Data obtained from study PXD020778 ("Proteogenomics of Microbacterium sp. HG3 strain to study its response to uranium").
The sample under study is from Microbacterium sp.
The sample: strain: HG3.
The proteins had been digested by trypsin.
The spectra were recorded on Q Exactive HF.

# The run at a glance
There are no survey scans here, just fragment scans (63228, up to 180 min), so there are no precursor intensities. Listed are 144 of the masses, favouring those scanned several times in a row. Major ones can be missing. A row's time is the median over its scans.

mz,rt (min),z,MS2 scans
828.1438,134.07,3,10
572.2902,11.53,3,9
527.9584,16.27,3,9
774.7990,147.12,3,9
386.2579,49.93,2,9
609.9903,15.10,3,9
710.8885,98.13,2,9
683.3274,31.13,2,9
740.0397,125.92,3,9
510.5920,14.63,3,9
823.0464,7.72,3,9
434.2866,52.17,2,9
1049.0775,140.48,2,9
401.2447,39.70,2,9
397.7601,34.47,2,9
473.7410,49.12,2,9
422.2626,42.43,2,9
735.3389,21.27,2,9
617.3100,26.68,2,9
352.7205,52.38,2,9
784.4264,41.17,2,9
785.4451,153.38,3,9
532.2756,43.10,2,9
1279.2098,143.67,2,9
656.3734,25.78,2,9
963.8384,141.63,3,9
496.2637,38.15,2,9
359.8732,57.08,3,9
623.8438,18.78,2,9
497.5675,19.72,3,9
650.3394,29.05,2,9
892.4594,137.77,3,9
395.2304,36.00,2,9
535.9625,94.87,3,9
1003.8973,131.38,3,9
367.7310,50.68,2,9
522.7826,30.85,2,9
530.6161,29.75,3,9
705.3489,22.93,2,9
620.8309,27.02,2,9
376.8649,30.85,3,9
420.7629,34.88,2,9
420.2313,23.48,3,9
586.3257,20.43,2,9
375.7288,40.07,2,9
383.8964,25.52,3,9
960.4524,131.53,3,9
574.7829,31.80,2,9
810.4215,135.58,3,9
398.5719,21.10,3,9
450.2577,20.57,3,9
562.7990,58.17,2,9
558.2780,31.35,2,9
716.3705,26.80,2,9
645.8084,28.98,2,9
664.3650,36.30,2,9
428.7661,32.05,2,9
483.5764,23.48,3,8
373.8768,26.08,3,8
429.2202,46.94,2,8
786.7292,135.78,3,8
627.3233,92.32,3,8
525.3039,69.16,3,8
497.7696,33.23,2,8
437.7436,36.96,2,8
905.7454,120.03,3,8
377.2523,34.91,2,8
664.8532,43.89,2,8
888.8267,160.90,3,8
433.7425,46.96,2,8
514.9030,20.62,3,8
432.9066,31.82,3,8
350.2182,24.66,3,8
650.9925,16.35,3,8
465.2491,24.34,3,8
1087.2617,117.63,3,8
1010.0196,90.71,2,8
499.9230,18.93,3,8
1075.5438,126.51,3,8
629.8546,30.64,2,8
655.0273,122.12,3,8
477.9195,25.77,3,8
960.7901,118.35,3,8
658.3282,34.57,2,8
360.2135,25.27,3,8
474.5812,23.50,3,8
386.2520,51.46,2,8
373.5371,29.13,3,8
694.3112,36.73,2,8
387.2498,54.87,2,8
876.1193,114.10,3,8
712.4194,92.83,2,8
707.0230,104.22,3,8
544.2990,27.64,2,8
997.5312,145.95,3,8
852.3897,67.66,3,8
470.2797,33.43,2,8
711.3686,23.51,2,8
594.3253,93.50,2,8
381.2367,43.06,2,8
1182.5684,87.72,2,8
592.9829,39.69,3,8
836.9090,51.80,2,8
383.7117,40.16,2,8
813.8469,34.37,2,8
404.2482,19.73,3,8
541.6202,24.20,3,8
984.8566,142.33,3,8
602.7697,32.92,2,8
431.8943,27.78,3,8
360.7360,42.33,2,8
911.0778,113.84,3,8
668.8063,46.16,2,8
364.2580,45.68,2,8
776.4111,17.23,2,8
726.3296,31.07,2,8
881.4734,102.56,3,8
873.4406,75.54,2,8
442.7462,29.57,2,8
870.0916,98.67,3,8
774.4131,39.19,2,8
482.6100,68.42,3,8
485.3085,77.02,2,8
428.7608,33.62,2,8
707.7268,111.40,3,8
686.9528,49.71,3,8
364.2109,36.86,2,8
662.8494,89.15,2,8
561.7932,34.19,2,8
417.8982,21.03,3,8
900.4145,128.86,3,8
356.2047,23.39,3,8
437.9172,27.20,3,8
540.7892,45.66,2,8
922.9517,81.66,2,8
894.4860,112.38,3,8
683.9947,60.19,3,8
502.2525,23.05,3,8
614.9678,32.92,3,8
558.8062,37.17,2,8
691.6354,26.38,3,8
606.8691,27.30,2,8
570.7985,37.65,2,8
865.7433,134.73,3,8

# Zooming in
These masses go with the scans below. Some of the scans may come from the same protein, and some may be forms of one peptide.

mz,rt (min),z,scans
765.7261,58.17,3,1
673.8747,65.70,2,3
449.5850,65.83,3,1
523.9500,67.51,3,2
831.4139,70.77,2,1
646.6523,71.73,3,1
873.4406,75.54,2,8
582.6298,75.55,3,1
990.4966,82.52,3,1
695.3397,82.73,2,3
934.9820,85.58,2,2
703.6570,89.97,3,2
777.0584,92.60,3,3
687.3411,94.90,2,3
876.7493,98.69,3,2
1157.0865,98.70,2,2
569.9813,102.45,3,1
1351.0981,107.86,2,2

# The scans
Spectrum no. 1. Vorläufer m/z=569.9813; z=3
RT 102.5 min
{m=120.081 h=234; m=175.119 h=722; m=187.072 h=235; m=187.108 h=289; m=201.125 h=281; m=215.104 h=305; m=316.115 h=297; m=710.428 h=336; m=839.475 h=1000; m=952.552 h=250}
Explained peaks: y1 = 175.119 | internal-DA = 187.072 | a2 = 187.108 | b2 = 215.104 | internal-DAE = 316.115 | y6 = 710.428 | y7 = 839.475 | y8 = 952.552
Peptide: VDIDAELLELALTHR
Confidence: fairly high

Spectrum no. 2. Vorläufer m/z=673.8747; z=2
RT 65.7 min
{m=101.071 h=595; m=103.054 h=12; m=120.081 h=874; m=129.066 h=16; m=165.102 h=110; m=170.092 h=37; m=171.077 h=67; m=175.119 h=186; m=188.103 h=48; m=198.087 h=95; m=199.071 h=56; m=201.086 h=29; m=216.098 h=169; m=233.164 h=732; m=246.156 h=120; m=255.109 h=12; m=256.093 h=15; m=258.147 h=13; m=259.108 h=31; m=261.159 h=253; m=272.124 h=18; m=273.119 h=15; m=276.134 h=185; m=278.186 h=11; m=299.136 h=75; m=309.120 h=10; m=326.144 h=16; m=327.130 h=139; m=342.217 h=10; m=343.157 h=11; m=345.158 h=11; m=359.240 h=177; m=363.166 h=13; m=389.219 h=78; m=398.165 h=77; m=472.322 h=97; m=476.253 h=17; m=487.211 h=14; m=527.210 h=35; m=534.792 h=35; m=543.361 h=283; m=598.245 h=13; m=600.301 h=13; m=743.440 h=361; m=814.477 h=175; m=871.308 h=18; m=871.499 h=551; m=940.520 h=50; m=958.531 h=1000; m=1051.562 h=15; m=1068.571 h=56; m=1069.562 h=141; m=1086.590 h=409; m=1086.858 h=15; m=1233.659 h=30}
Explained peaks: immonium Q = 101.071 | immonium F = 120.081 | internal-GA = 129.066 | y1 = 175.119 | internal-QS-CO = 188.103 | internal-QS-H2O = 198.087 | internal-AE = 201.086 | internal-QS = 216.098 | a2 = 233.164 | y2 = 246.156 | internal-QSG-H2O = 255.109 | b2 = 261.159 | internal-AAE = 272.124 | internal-QSG = 273.119 | internal-FQ = 276.134 | y3-NH3 = 342.217 | internal-FQS-H2O = 345.158 | y3 = 359.240 | internal-FQS = 363.166 | b3 = 389.219 | y4 = 472.322 | b4 = 476.253 | y11-H2O^2 = 534.792 | y5 = 543.361 | y7 = 743.440 | y8 = 814.477 | y9 = 871.499 | y10-H2O = 940.520 | y10 = 958.531 | y11-H2O = 1068.571 | y11-NH3 = 1069.562 | y11 = 1086.590 | y12 = 1233.659
Peptide: LFQSGAAEAILAR
Confidence: high

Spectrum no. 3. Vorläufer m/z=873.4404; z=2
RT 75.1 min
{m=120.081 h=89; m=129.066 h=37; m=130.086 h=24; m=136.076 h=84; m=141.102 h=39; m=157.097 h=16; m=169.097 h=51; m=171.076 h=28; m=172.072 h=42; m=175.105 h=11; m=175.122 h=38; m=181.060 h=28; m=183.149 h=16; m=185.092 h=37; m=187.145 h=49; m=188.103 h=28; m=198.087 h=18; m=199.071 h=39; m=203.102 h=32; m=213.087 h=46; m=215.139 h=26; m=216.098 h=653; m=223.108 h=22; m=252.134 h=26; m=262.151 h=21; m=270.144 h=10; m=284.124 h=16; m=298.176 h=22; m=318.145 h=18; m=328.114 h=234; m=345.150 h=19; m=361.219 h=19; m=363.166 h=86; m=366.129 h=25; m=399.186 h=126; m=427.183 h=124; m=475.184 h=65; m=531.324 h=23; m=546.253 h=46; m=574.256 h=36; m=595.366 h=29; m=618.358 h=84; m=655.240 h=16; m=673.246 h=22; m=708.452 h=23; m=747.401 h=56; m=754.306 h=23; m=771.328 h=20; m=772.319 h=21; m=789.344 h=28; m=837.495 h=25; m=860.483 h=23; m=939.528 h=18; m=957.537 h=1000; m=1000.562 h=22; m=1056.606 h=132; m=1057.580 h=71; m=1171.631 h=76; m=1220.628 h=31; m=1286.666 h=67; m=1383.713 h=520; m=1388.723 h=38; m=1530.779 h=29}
Explained peaks: immonium F = 120.081 | y1 = 175.122 | internal-PD-CO = 185.092 | a2 = 188.103 | b2-H2O = 198.087 | b2-NH3 = 199.071 | internal-PD = 213.087 | b2 = 216.098 | y2 = 262.151 | internal-PDD = 328.114 | y3 = 361.219 | b3 = 363.166 | internal-PDDV = 427.183 | internal-FPDD = 475.184 | y5 = 531.324 | y6 = 618.358 | b6-NH3 = 673.246 | y7 = 747.401 | b7-H2O = 771.328 | b7-NH3 = 772.319 | b7 = 789.344 | y8 = 860.483 | y9-H2O = 939.528 | y9 = 957.537 | y10 = 1056.606 | y11 = 1171.631 | y12 = 1286.666 | y13 = 1383.713 | y14 = 1530.779
Peptide: TNFPDDVPIESGLVSR
Confidence: high

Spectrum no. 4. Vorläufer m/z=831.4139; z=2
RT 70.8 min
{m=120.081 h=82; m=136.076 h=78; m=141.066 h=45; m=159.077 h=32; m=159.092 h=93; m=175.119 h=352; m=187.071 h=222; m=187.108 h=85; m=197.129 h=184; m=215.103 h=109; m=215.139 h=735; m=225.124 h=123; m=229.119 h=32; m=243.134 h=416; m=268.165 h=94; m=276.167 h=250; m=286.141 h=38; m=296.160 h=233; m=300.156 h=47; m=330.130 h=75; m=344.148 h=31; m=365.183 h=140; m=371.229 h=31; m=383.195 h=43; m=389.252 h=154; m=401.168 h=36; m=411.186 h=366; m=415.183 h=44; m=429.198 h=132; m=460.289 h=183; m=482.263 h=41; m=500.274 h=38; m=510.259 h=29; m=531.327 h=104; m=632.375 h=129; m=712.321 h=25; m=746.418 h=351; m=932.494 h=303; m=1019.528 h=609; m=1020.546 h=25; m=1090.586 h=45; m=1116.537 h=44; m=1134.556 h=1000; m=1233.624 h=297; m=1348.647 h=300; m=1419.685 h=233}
Explained peaks: internal-AD-CO = 159.077 | immonium W = 159.092 | y1 = 175.119 | internal-AD = 187.071 | internal-DV-CO = 187.108 | internal-DV = 215.103 | a2 = 215.139 | b2-H2O = 225.124 | b2 = 243.134 | y2 = 276.167 | internal-ADV = 286.141 | b3-H2O = 296.160 | internal-LAD = 300.156 | internal-DVD = 330.130 | y3 = 389.252 | internal-ADVD = 401.168 | b4-H2O = 411.186 | b4 = 429.198 | y4 = 460.289 | y5 = 531.327 | y6 = 632.375 | b7-H2O = 712.321 | y7 = 746.418 | y8 = 932.494 | y9 = 1019.528 | y10-H2O = 1116.537 | y10 = 1134.556 | y11 = 1233.624 | y12 = 1348.647 | y13 = 1419.685
Peptide: ELADVDSWNTAAITR
Confidence: high

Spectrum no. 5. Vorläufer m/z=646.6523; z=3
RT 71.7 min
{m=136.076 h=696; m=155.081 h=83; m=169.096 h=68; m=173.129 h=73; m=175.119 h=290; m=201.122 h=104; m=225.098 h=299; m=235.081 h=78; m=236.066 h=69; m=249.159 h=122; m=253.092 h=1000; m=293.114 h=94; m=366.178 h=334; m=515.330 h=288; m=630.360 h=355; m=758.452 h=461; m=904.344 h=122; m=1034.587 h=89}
Explained peaks: immonium Y = 136.076 | y1 = 175.119 | a2 = 225.098 | b2-H2O = 235.081 | b2 = 253.092 | internal-YE = 293.114 | b3 = 366.178 | y5 = 515.330 | y6 = 630.360 | y7 = 758.452 | b7 = 904.344 | y9 = 1034.587
Peptide: DHLYEMDYLKDGIGLR
Confidence: fairly high

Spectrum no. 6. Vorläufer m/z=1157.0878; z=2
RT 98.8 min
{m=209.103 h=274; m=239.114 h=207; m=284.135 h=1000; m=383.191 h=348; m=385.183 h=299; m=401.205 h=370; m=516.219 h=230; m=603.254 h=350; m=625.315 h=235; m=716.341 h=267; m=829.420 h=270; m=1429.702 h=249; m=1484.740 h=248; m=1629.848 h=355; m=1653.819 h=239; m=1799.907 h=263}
Explained peaks: internal-HA = 209.103 | internal-TH = 239.114 | y3 = 284.135 | b4-H2O = 383.191 | y4 = 385.183 | b4 = 401.205 | y5 = 516.219 | y6 = 603.254 | b6-H2O = 625.315 | y7 = 716.341 | y8 = 829.420 | y13 = 1429.702 | b13 = 1484.740 | y15-NH3 = 1653.819 | y16 = 1799.907
Peptide: GELTLEQLDEKLDLLSMTHAG
Confidence: fairly high

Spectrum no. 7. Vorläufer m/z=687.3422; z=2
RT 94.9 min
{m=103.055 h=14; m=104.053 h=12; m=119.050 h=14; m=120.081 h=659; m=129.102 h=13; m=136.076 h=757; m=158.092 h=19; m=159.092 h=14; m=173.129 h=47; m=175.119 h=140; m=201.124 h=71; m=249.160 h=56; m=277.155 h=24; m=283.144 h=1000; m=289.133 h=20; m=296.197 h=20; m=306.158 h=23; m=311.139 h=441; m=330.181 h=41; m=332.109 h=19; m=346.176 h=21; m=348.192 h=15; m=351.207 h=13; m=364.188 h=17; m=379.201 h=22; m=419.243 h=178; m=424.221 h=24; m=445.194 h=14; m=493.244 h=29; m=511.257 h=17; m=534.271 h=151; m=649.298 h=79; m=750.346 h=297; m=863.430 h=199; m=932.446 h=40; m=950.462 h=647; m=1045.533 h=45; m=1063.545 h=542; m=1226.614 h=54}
Explained peaks: immonium M = 104.053 | immonium F = 120.081 | immonium Y = 136.076 | y1-NH3 = 158.092 | internal-LS-CO = 173.129 | y1 = 175.119 | internal-LS = 201.124 | internal-YL-CO = 249.160 | internal-YL = 277.155 | a2 = 283.144 | y2-NH3 = 289.133 | y2 = 306.158 | b2 = 311.139 | internal-TDD = 332.109 | internal-YLS-H2O = 346.176 | internal-YLS = 364.188 | y3 = 419.243 | b3 = 424.221 | internal-LTDD = 445.194 | b4-H2O = 493.244 | b4 = 511.257 | y4 = 534.271 | y5 = 649.298 | y6 = 750.346 | y7 = 863.430 | y8-H2O = 932.446 | y8 = 950.462 | y9-H2O = 1045.533 | y9 = 1063.545 | y10 = 1226.614
Peptide: FYLSLTDDLMR
Confidence: high

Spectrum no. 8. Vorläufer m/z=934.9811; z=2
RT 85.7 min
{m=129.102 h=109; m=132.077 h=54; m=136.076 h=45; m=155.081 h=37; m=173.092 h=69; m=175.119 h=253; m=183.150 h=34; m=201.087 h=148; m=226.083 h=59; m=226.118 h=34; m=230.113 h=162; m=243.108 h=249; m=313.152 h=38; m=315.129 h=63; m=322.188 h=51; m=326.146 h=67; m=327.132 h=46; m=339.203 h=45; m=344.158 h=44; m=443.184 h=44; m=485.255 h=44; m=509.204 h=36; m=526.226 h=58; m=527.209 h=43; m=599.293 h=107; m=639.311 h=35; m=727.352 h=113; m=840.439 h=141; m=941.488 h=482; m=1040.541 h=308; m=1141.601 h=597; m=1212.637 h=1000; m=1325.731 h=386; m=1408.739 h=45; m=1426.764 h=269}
Explained peaks: immonium Y = 136.076 | a2 = 173.092 | y1 = 175.119 | b2 = 201.087 | internal-QT = 230.113 | internal-NQ = 243.108 | b3 = 315.129 | y2 = 322.188 | internal-NQT-H2O = 326.146 | internal-NQT = 344.158 | b4 = 443.184 | y3 = 485.255 | b5-H2O = 526.226 | b5-NH3 = 527.209 | y4 = 599.293 | b6-H2O = 639.311 | y5 = 727.352 | y6 = 840.439 | y7 = 941.488 | y8 = 1040.541 | y9 = 1141.601 | y10 = 1212.637 | y11 = 1325.731 | y12-H2O = 1408.739 | y12 = 1426.764
Peptide: AENQTLATVTLQNYFR
Confidence: high

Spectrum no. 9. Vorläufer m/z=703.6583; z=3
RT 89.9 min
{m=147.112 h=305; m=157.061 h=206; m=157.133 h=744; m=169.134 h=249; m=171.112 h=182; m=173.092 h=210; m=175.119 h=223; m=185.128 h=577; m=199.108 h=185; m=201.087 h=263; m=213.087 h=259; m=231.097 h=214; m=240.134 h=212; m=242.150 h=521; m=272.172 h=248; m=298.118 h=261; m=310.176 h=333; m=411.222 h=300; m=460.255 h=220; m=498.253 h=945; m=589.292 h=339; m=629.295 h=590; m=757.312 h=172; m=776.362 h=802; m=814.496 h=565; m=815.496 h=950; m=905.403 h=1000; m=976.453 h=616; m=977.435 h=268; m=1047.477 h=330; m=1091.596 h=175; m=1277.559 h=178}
Explained peaks: y1 = 147.112 | a2 = 157.133 | internal-TA = 173.092 | b2 = 185.128 | internal-AE = 201.087 | internal-ET-H2O = 213.087 | internal-ET = 231.097 | b3 = 242.150 | y2 = 310.176 | y3 = 411.222 | y4 = 498.253 | y5 = 629.295 | y6 = 776.362 | y7 = 905.403 | y9 = 1047.477 | y11 = 1277.559
Peptide: LAGMTGTAETEAAEFMSTYK
Confidence: high

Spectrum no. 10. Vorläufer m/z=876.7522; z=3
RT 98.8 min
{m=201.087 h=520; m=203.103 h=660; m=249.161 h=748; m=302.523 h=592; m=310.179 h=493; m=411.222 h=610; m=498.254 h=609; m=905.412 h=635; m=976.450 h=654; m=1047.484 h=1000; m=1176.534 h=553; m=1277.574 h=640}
Compared with scan 9, the neutral mass is about 519.28 Da heavier. The peaks in common include scan 9's y2, y3, y4, y7, y9 and y11.
Explained peaks: internal-AE = 201.087 | a2 = 249.161 | y2 = 310.179 | y3 = 411.222 | y4 = 498.254 | y7 = 905.412 | y8 = 976.450 | y9 = 1047.484 | y10 = 1176.534 | y11 = 1277.574
Peptide: LYDKLAGMTGTAETEAAEFMSTYK
Confidence: fairly high

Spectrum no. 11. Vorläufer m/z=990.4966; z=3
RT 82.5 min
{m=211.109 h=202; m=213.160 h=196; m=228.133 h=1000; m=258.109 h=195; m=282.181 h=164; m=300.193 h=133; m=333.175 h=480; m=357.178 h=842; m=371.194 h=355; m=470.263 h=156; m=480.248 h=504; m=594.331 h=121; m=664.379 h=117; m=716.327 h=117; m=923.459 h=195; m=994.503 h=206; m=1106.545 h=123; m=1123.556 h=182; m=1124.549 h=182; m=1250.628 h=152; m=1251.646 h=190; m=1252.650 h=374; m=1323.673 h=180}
Explained peaks: b2-NH3 = 211.109 | internal-LV = 213.160 | b2 = 228.133 | internal-QE = 258.109 | b3 = 357.178 | internal-QEL = 371.194 | b4 = 470.263 | b6 = 716.327 | b20^2 = 1124.549 | y11 = 1250.628
Peptide: VQELMDLVGLNPAHSDRFPQAFSGGQR
Confidence: low

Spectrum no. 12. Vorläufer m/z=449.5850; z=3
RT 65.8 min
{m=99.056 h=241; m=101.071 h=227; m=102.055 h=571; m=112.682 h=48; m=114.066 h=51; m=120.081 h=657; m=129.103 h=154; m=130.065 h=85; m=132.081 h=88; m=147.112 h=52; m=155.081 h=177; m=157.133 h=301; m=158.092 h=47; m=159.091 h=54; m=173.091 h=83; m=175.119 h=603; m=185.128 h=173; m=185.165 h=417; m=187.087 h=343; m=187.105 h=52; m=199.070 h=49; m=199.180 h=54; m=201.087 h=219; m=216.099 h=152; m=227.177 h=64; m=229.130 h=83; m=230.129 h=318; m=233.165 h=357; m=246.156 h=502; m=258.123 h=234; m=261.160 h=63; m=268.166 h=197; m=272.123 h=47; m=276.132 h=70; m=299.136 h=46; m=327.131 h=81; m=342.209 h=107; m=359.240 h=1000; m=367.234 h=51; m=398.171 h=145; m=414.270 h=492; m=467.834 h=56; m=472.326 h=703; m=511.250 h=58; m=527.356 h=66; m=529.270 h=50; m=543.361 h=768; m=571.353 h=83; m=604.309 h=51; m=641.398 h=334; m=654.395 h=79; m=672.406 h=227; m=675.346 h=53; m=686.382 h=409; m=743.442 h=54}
Same neutral mass as scan 2, at another charge and at about the same time. The peaks in common include that scan's b2, y1, y2, y3, y4, y5 and y7.
Explained peaks: immonium Q = 101.071 | immonium E = 102.055 | immonium F = 120.081 | internal-AI-CO = 157.133 | y1-NH3 = 158.092 | internal-AE-CO = 173.091 | y1 = 175.119 | internal-AI = 185.128 | internal-IL-CO = 199.180 | internal-AE = 201.087 | internal-QS = 216.099 | internal-IL = 227.177 | y2-NH3 = 229.130 | a2 = 233.165 | y2 = 246.156 | b2 = 261.160 | internal-AAE = 272.123 | internal-FQ = 276.132 | y3 = 359.240 | y4 = 472.326 | y5 = 543.361 | b6 = 604.309 | y6-H2O = 654.395 | y6 = 672.406 | b7 = 675.346 | y7 = 743.442
Peptide: LFQSGAAEAILAR
Confidence: high

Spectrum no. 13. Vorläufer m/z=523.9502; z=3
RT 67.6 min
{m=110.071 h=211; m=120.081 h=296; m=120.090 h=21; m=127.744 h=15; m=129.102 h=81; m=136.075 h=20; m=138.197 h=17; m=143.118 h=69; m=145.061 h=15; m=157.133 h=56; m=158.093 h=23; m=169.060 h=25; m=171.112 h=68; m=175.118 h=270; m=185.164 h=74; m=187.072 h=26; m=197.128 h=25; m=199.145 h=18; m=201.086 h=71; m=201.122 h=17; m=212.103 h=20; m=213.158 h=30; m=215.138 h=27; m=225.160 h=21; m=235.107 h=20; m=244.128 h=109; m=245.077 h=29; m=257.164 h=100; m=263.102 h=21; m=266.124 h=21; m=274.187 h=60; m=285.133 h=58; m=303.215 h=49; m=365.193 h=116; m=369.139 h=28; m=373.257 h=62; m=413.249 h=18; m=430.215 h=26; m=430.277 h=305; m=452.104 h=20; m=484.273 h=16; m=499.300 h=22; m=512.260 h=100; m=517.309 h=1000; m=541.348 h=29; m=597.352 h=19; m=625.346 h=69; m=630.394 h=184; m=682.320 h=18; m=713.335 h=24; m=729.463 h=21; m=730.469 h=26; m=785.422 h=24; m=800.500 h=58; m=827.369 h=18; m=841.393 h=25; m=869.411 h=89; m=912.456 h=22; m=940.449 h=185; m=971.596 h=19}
Explained peaks: immonium H = 110.071 | immonium F = 120.081 | internal-SG = 145.061 | y1-NH3 = 158.093 | y1 = 175.118 | internal-DA = 187.072 | internal-VV = 199.145 | internal-IS = 201.122 | internal-SGV = 244.128 | internal-ED = 245.077 | y2-NH3 = 257.164 | internal-QH = 266.124 | y2 = 274.187 | internal-HF = 285.133 | b3 = 365.193 | y3 = 373.257 | y4-NH3 = 413.249 | y4 = 430.277 | y5-H2O = 499.300 | b4 = 512.260 | y5 = 517.309 | a5 = 597.352 | b5 = 625.346 | y6 = 630.394 | prec^2 = 785.422 | b7 = 869.411 | a8 = 912.456 | b8 = 940.449
Peptide: VQHFIEDAISGVVR
Confidence: high

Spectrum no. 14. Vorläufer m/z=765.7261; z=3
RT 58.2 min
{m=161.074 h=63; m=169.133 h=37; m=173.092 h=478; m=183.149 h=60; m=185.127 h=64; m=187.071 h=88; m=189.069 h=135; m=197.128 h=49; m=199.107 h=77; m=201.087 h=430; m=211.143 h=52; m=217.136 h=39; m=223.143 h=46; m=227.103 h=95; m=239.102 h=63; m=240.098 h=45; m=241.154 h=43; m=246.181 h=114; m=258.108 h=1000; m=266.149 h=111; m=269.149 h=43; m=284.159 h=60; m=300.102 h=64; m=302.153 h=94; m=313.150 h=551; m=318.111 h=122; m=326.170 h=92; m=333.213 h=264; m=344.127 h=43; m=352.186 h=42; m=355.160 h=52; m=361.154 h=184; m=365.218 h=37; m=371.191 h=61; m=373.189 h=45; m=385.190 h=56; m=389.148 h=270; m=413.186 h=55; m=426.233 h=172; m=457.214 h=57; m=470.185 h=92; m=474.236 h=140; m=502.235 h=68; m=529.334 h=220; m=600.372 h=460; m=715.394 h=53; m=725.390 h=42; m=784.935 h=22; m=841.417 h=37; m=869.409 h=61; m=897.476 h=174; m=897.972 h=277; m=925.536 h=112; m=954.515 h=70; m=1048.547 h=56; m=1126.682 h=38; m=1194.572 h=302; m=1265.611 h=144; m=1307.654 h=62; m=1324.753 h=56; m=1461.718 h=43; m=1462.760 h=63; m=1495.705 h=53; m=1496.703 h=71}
Explained peaks: internal-GM-CO = 161.074 | internal-VP-CO = 169.133 | a2 = 173.092 | internal-LP-CO = 183.149 | internal-EG = 187.071 | internal-GM = 189.069 | internal-VP = 197.128 | internal-PE-CO = 199.107 | b2 = 201.087 | internal-LP = 211.143 | internal-PE = 227.103 | b3-H2O = 240.098 | y2 = 246.181 | b3 = 258.108 | internal-PVS-H2O = 266.149 | internal-PVS = 284.159 | internal-EGM-H2O = 300.102 | internal-GML = 302.153 | internal-EGM = 318.111 | internal-PLD = 326.170 | y3 = 333.213 | internal-PEQ = 355.160 | a4 = 361.154 | b4 = 389.148 | internal-PEQD = 470.185 | a5 = 474.236 | b5 = 502.235 | y5 = 529.334 | y6 = 600.372 | y7 = 715.394 | y17^2 = 897.476 | y17^2+i = 897.972 | y9 = 925.536 | y13 = 1324.753
Peptide: AEGMLPEQDGSRVPLDAPVSVK
Confidence: high

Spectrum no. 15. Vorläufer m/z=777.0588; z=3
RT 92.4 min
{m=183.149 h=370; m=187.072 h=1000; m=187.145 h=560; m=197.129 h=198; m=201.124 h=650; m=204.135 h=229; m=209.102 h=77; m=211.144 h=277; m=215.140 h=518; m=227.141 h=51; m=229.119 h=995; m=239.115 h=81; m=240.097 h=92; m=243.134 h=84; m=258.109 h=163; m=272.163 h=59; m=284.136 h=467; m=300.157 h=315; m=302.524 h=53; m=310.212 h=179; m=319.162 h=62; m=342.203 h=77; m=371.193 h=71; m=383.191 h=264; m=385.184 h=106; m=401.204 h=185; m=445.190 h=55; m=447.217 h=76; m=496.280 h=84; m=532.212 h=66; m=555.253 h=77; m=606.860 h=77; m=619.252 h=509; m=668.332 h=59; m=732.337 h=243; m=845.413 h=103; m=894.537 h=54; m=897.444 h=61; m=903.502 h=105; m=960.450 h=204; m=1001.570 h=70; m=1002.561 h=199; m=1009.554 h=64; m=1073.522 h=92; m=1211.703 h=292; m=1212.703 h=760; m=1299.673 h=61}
Compared with scan 6, the neutral mass is about 15.99 Da heavier. Shared peaks include scan 6's b4, y3 and y4. Moved by the same mass: scan 6's y6 to 619.252, y7 to 732.337, y8 to 845.413.
Explained peaks: b2 = 187.072 | a3 = 272.163 | y3 = 284.136 | b3 = 300.157 | internal-LEQ = 371.193 | b4-H2O = 383.191 | y4 = 385.184 | b4 = 401.204 | b5-H2O = 496.280 | y6-CH4SO = 555.253 | y6 = 619.252 | y7 = 732.337 | y8 = 845.413 | y9 = 960.450 | y10 = 1073.522
Peptide: GELTLEQLDEKLDLLSM[Oxidation]THAG
Confidence: high
Likely also present: DLLPIVDKVIQDGK, 2+, precursor 776.95. Ions: y2 = 204.135 | b2 = 229.119 | y3 = 319.162 | b3 = 342.203 | b8 = 894.537 | y9 = 1001.570 | y11 = 1211.703

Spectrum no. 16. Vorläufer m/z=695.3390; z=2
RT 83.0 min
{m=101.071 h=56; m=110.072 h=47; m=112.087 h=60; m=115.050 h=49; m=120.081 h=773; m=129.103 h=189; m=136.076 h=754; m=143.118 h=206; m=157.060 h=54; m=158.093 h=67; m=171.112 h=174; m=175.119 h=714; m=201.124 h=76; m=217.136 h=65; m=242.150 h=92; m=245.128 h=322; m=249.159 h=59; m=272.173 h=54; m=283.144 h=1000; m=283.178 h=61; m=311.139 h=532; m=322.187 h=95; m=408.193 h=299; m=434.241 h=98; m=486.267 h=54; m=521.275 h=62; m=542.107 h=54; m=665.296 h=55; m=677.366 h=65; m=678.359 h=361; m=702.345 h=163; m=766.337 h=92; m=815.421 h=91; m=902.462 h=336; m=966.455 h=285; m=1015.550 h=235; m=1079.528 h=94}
Relative to scan 7, this peptide measures about 15.99 Da heavier. The peaks in common include scan 7's b2 and y1. Moved by the same mass: scan 7's y5 to 665.296, y6 to 766.337, y8 to 966.455, y9 to 1079.528.
Explained peaks: immonium R-NH3 = 112.087 | immonium F = 120.081 | immonium Y = 136.076 | y1-NH3 = 158.093 | y1 = 175.119 | internal-LS = 201.124 | a2 = 283.144 | b2 = 311.139 | y4-CH4SO = 486.267 | y5 = 665.296 | y6-CH4SO = 702.345 | y6 = 766.337 | y7-CH4SO = 815.421 | y8-CH4SO = 902.462 | y8 = 966.455 | y9 = 1079.528
Peptide: FYLSLTDDLM[Oxidation]R
Confidence: high

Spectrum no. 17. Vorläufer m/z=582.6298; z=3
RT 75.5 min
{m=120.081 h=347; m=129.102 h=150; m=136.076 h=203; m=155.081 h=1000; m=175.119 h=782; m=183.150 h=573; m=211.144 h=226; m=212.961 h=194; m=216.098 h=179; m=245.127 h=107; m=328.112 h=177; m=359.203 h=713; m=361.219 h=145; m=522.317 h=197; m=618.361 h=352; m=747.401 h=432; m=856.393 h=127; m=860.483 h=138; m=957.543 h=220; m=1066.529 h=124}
The same neutral mass as scan 3, in a different charge state and at about the same time. Recurring here: scan 3's b2, y1, y3, y6, y7, y8 and y9.
Explained peaks: immonium F = 120.081 | y1 = 175.119 | internal-PI-CO = 183.150 | internal-PI = 211.144 | b2 = 216.098 | y2-NH3 = 245.127 | internal-PDD = 328.112 | y3 = 361.219 | y6 = 618.361 | y7 = 747.401 | y8 = 860.483 | y9 = 957.543
Peptide: TNFPDDVPIESGLVSR
Confidence: fairly high

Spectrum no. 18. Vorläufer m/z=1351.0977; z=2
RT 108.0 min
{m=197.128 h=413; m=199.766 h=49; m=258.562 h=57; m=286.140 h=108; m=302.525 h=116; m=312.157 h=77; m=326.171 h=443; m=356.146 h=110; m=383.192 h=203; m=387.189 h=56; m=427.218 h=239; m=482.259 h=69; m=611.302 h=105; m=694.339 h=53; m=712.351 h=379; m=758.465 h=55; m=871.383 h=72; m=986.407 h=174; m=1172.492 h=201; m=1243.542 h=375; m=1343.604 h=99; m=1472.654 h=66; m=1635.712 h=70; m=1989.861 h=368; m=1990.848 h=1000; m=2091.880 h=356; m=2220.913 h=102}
Explained peaks: b3 = 286.140 | internal-DPV = 312.157 | internal-LDP = 326.171 | internal-PEE = 356.146 | b4 = 383.192 | internal-PVET = 427.218 | b5 = 482.259 | b6 = 611.302 | b7-H2O = 694.339 | b7 = 712.351 | y7 = 871.383 | y8 = 986.407 | y9 = 1172.492 | y10 = 1243.542 | y16 = 1989.861
Peptide: GLDPVETPEEYEVAWDETYEAMK
Confidence: fairly high

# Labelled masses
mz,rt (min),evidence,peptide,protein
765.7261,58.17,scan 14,AEGMLPEQDGSRVPLDAPVSVK,-
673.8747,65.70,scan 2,LFQSGAAEAILAR,secA
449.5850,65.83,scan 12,LFQSGAAEAILAR,secA
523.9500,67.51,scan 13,VQHFIEDAISGVVR,secA
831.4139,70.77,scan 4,ELADVDSWNTAAITR,-
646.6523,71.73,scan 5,DHLYEMDYLKDGIGLR,secA
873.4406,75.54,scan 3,TNFPDDVPIESGLVSR,secA
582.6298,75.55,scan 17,TNFPDDVPIESGLVSR,secA
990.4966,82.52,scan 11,VQELMDLVGLNPAHSDRFPQAFSGGQR (uncertain),-
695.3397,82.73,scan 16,FYLSLTDDLM[Oxidation]R,secA
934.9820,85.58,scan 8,AENQTLATVTLQNYFR,secA
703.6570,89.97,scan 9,LAGMTGTAETEAAEFMSTYK,secA
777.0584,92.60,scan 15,GELTLEQLDEKLDLLSM[Oxidation]THAG,-
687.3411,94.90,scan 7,FYLSLTDDLMR,secA
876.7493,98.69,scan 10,LYDKLAGMTGTAETEAAEFMSTYK,secA
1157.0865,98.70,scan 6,GELTLEQLDEKLDLLSMTHAG,-
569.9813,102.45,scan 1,VDIDAELLELALTHR,rnc
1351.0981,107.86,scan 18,GLDPVETPEEYEVAWDETYEAMK,secA

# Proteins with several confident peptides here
- Scans 2, 3, 5, 7, 8, 9, 10, 12, 13, 16, 17 and 18: 9 peptides of Protein translocase subunit SecA (secA, A0AAJ5V9M0, Microbacterium maritypicum). These scans cover residues 349-388, 513-535, 583-622, 673-686 and 777-792 of its 933 residues.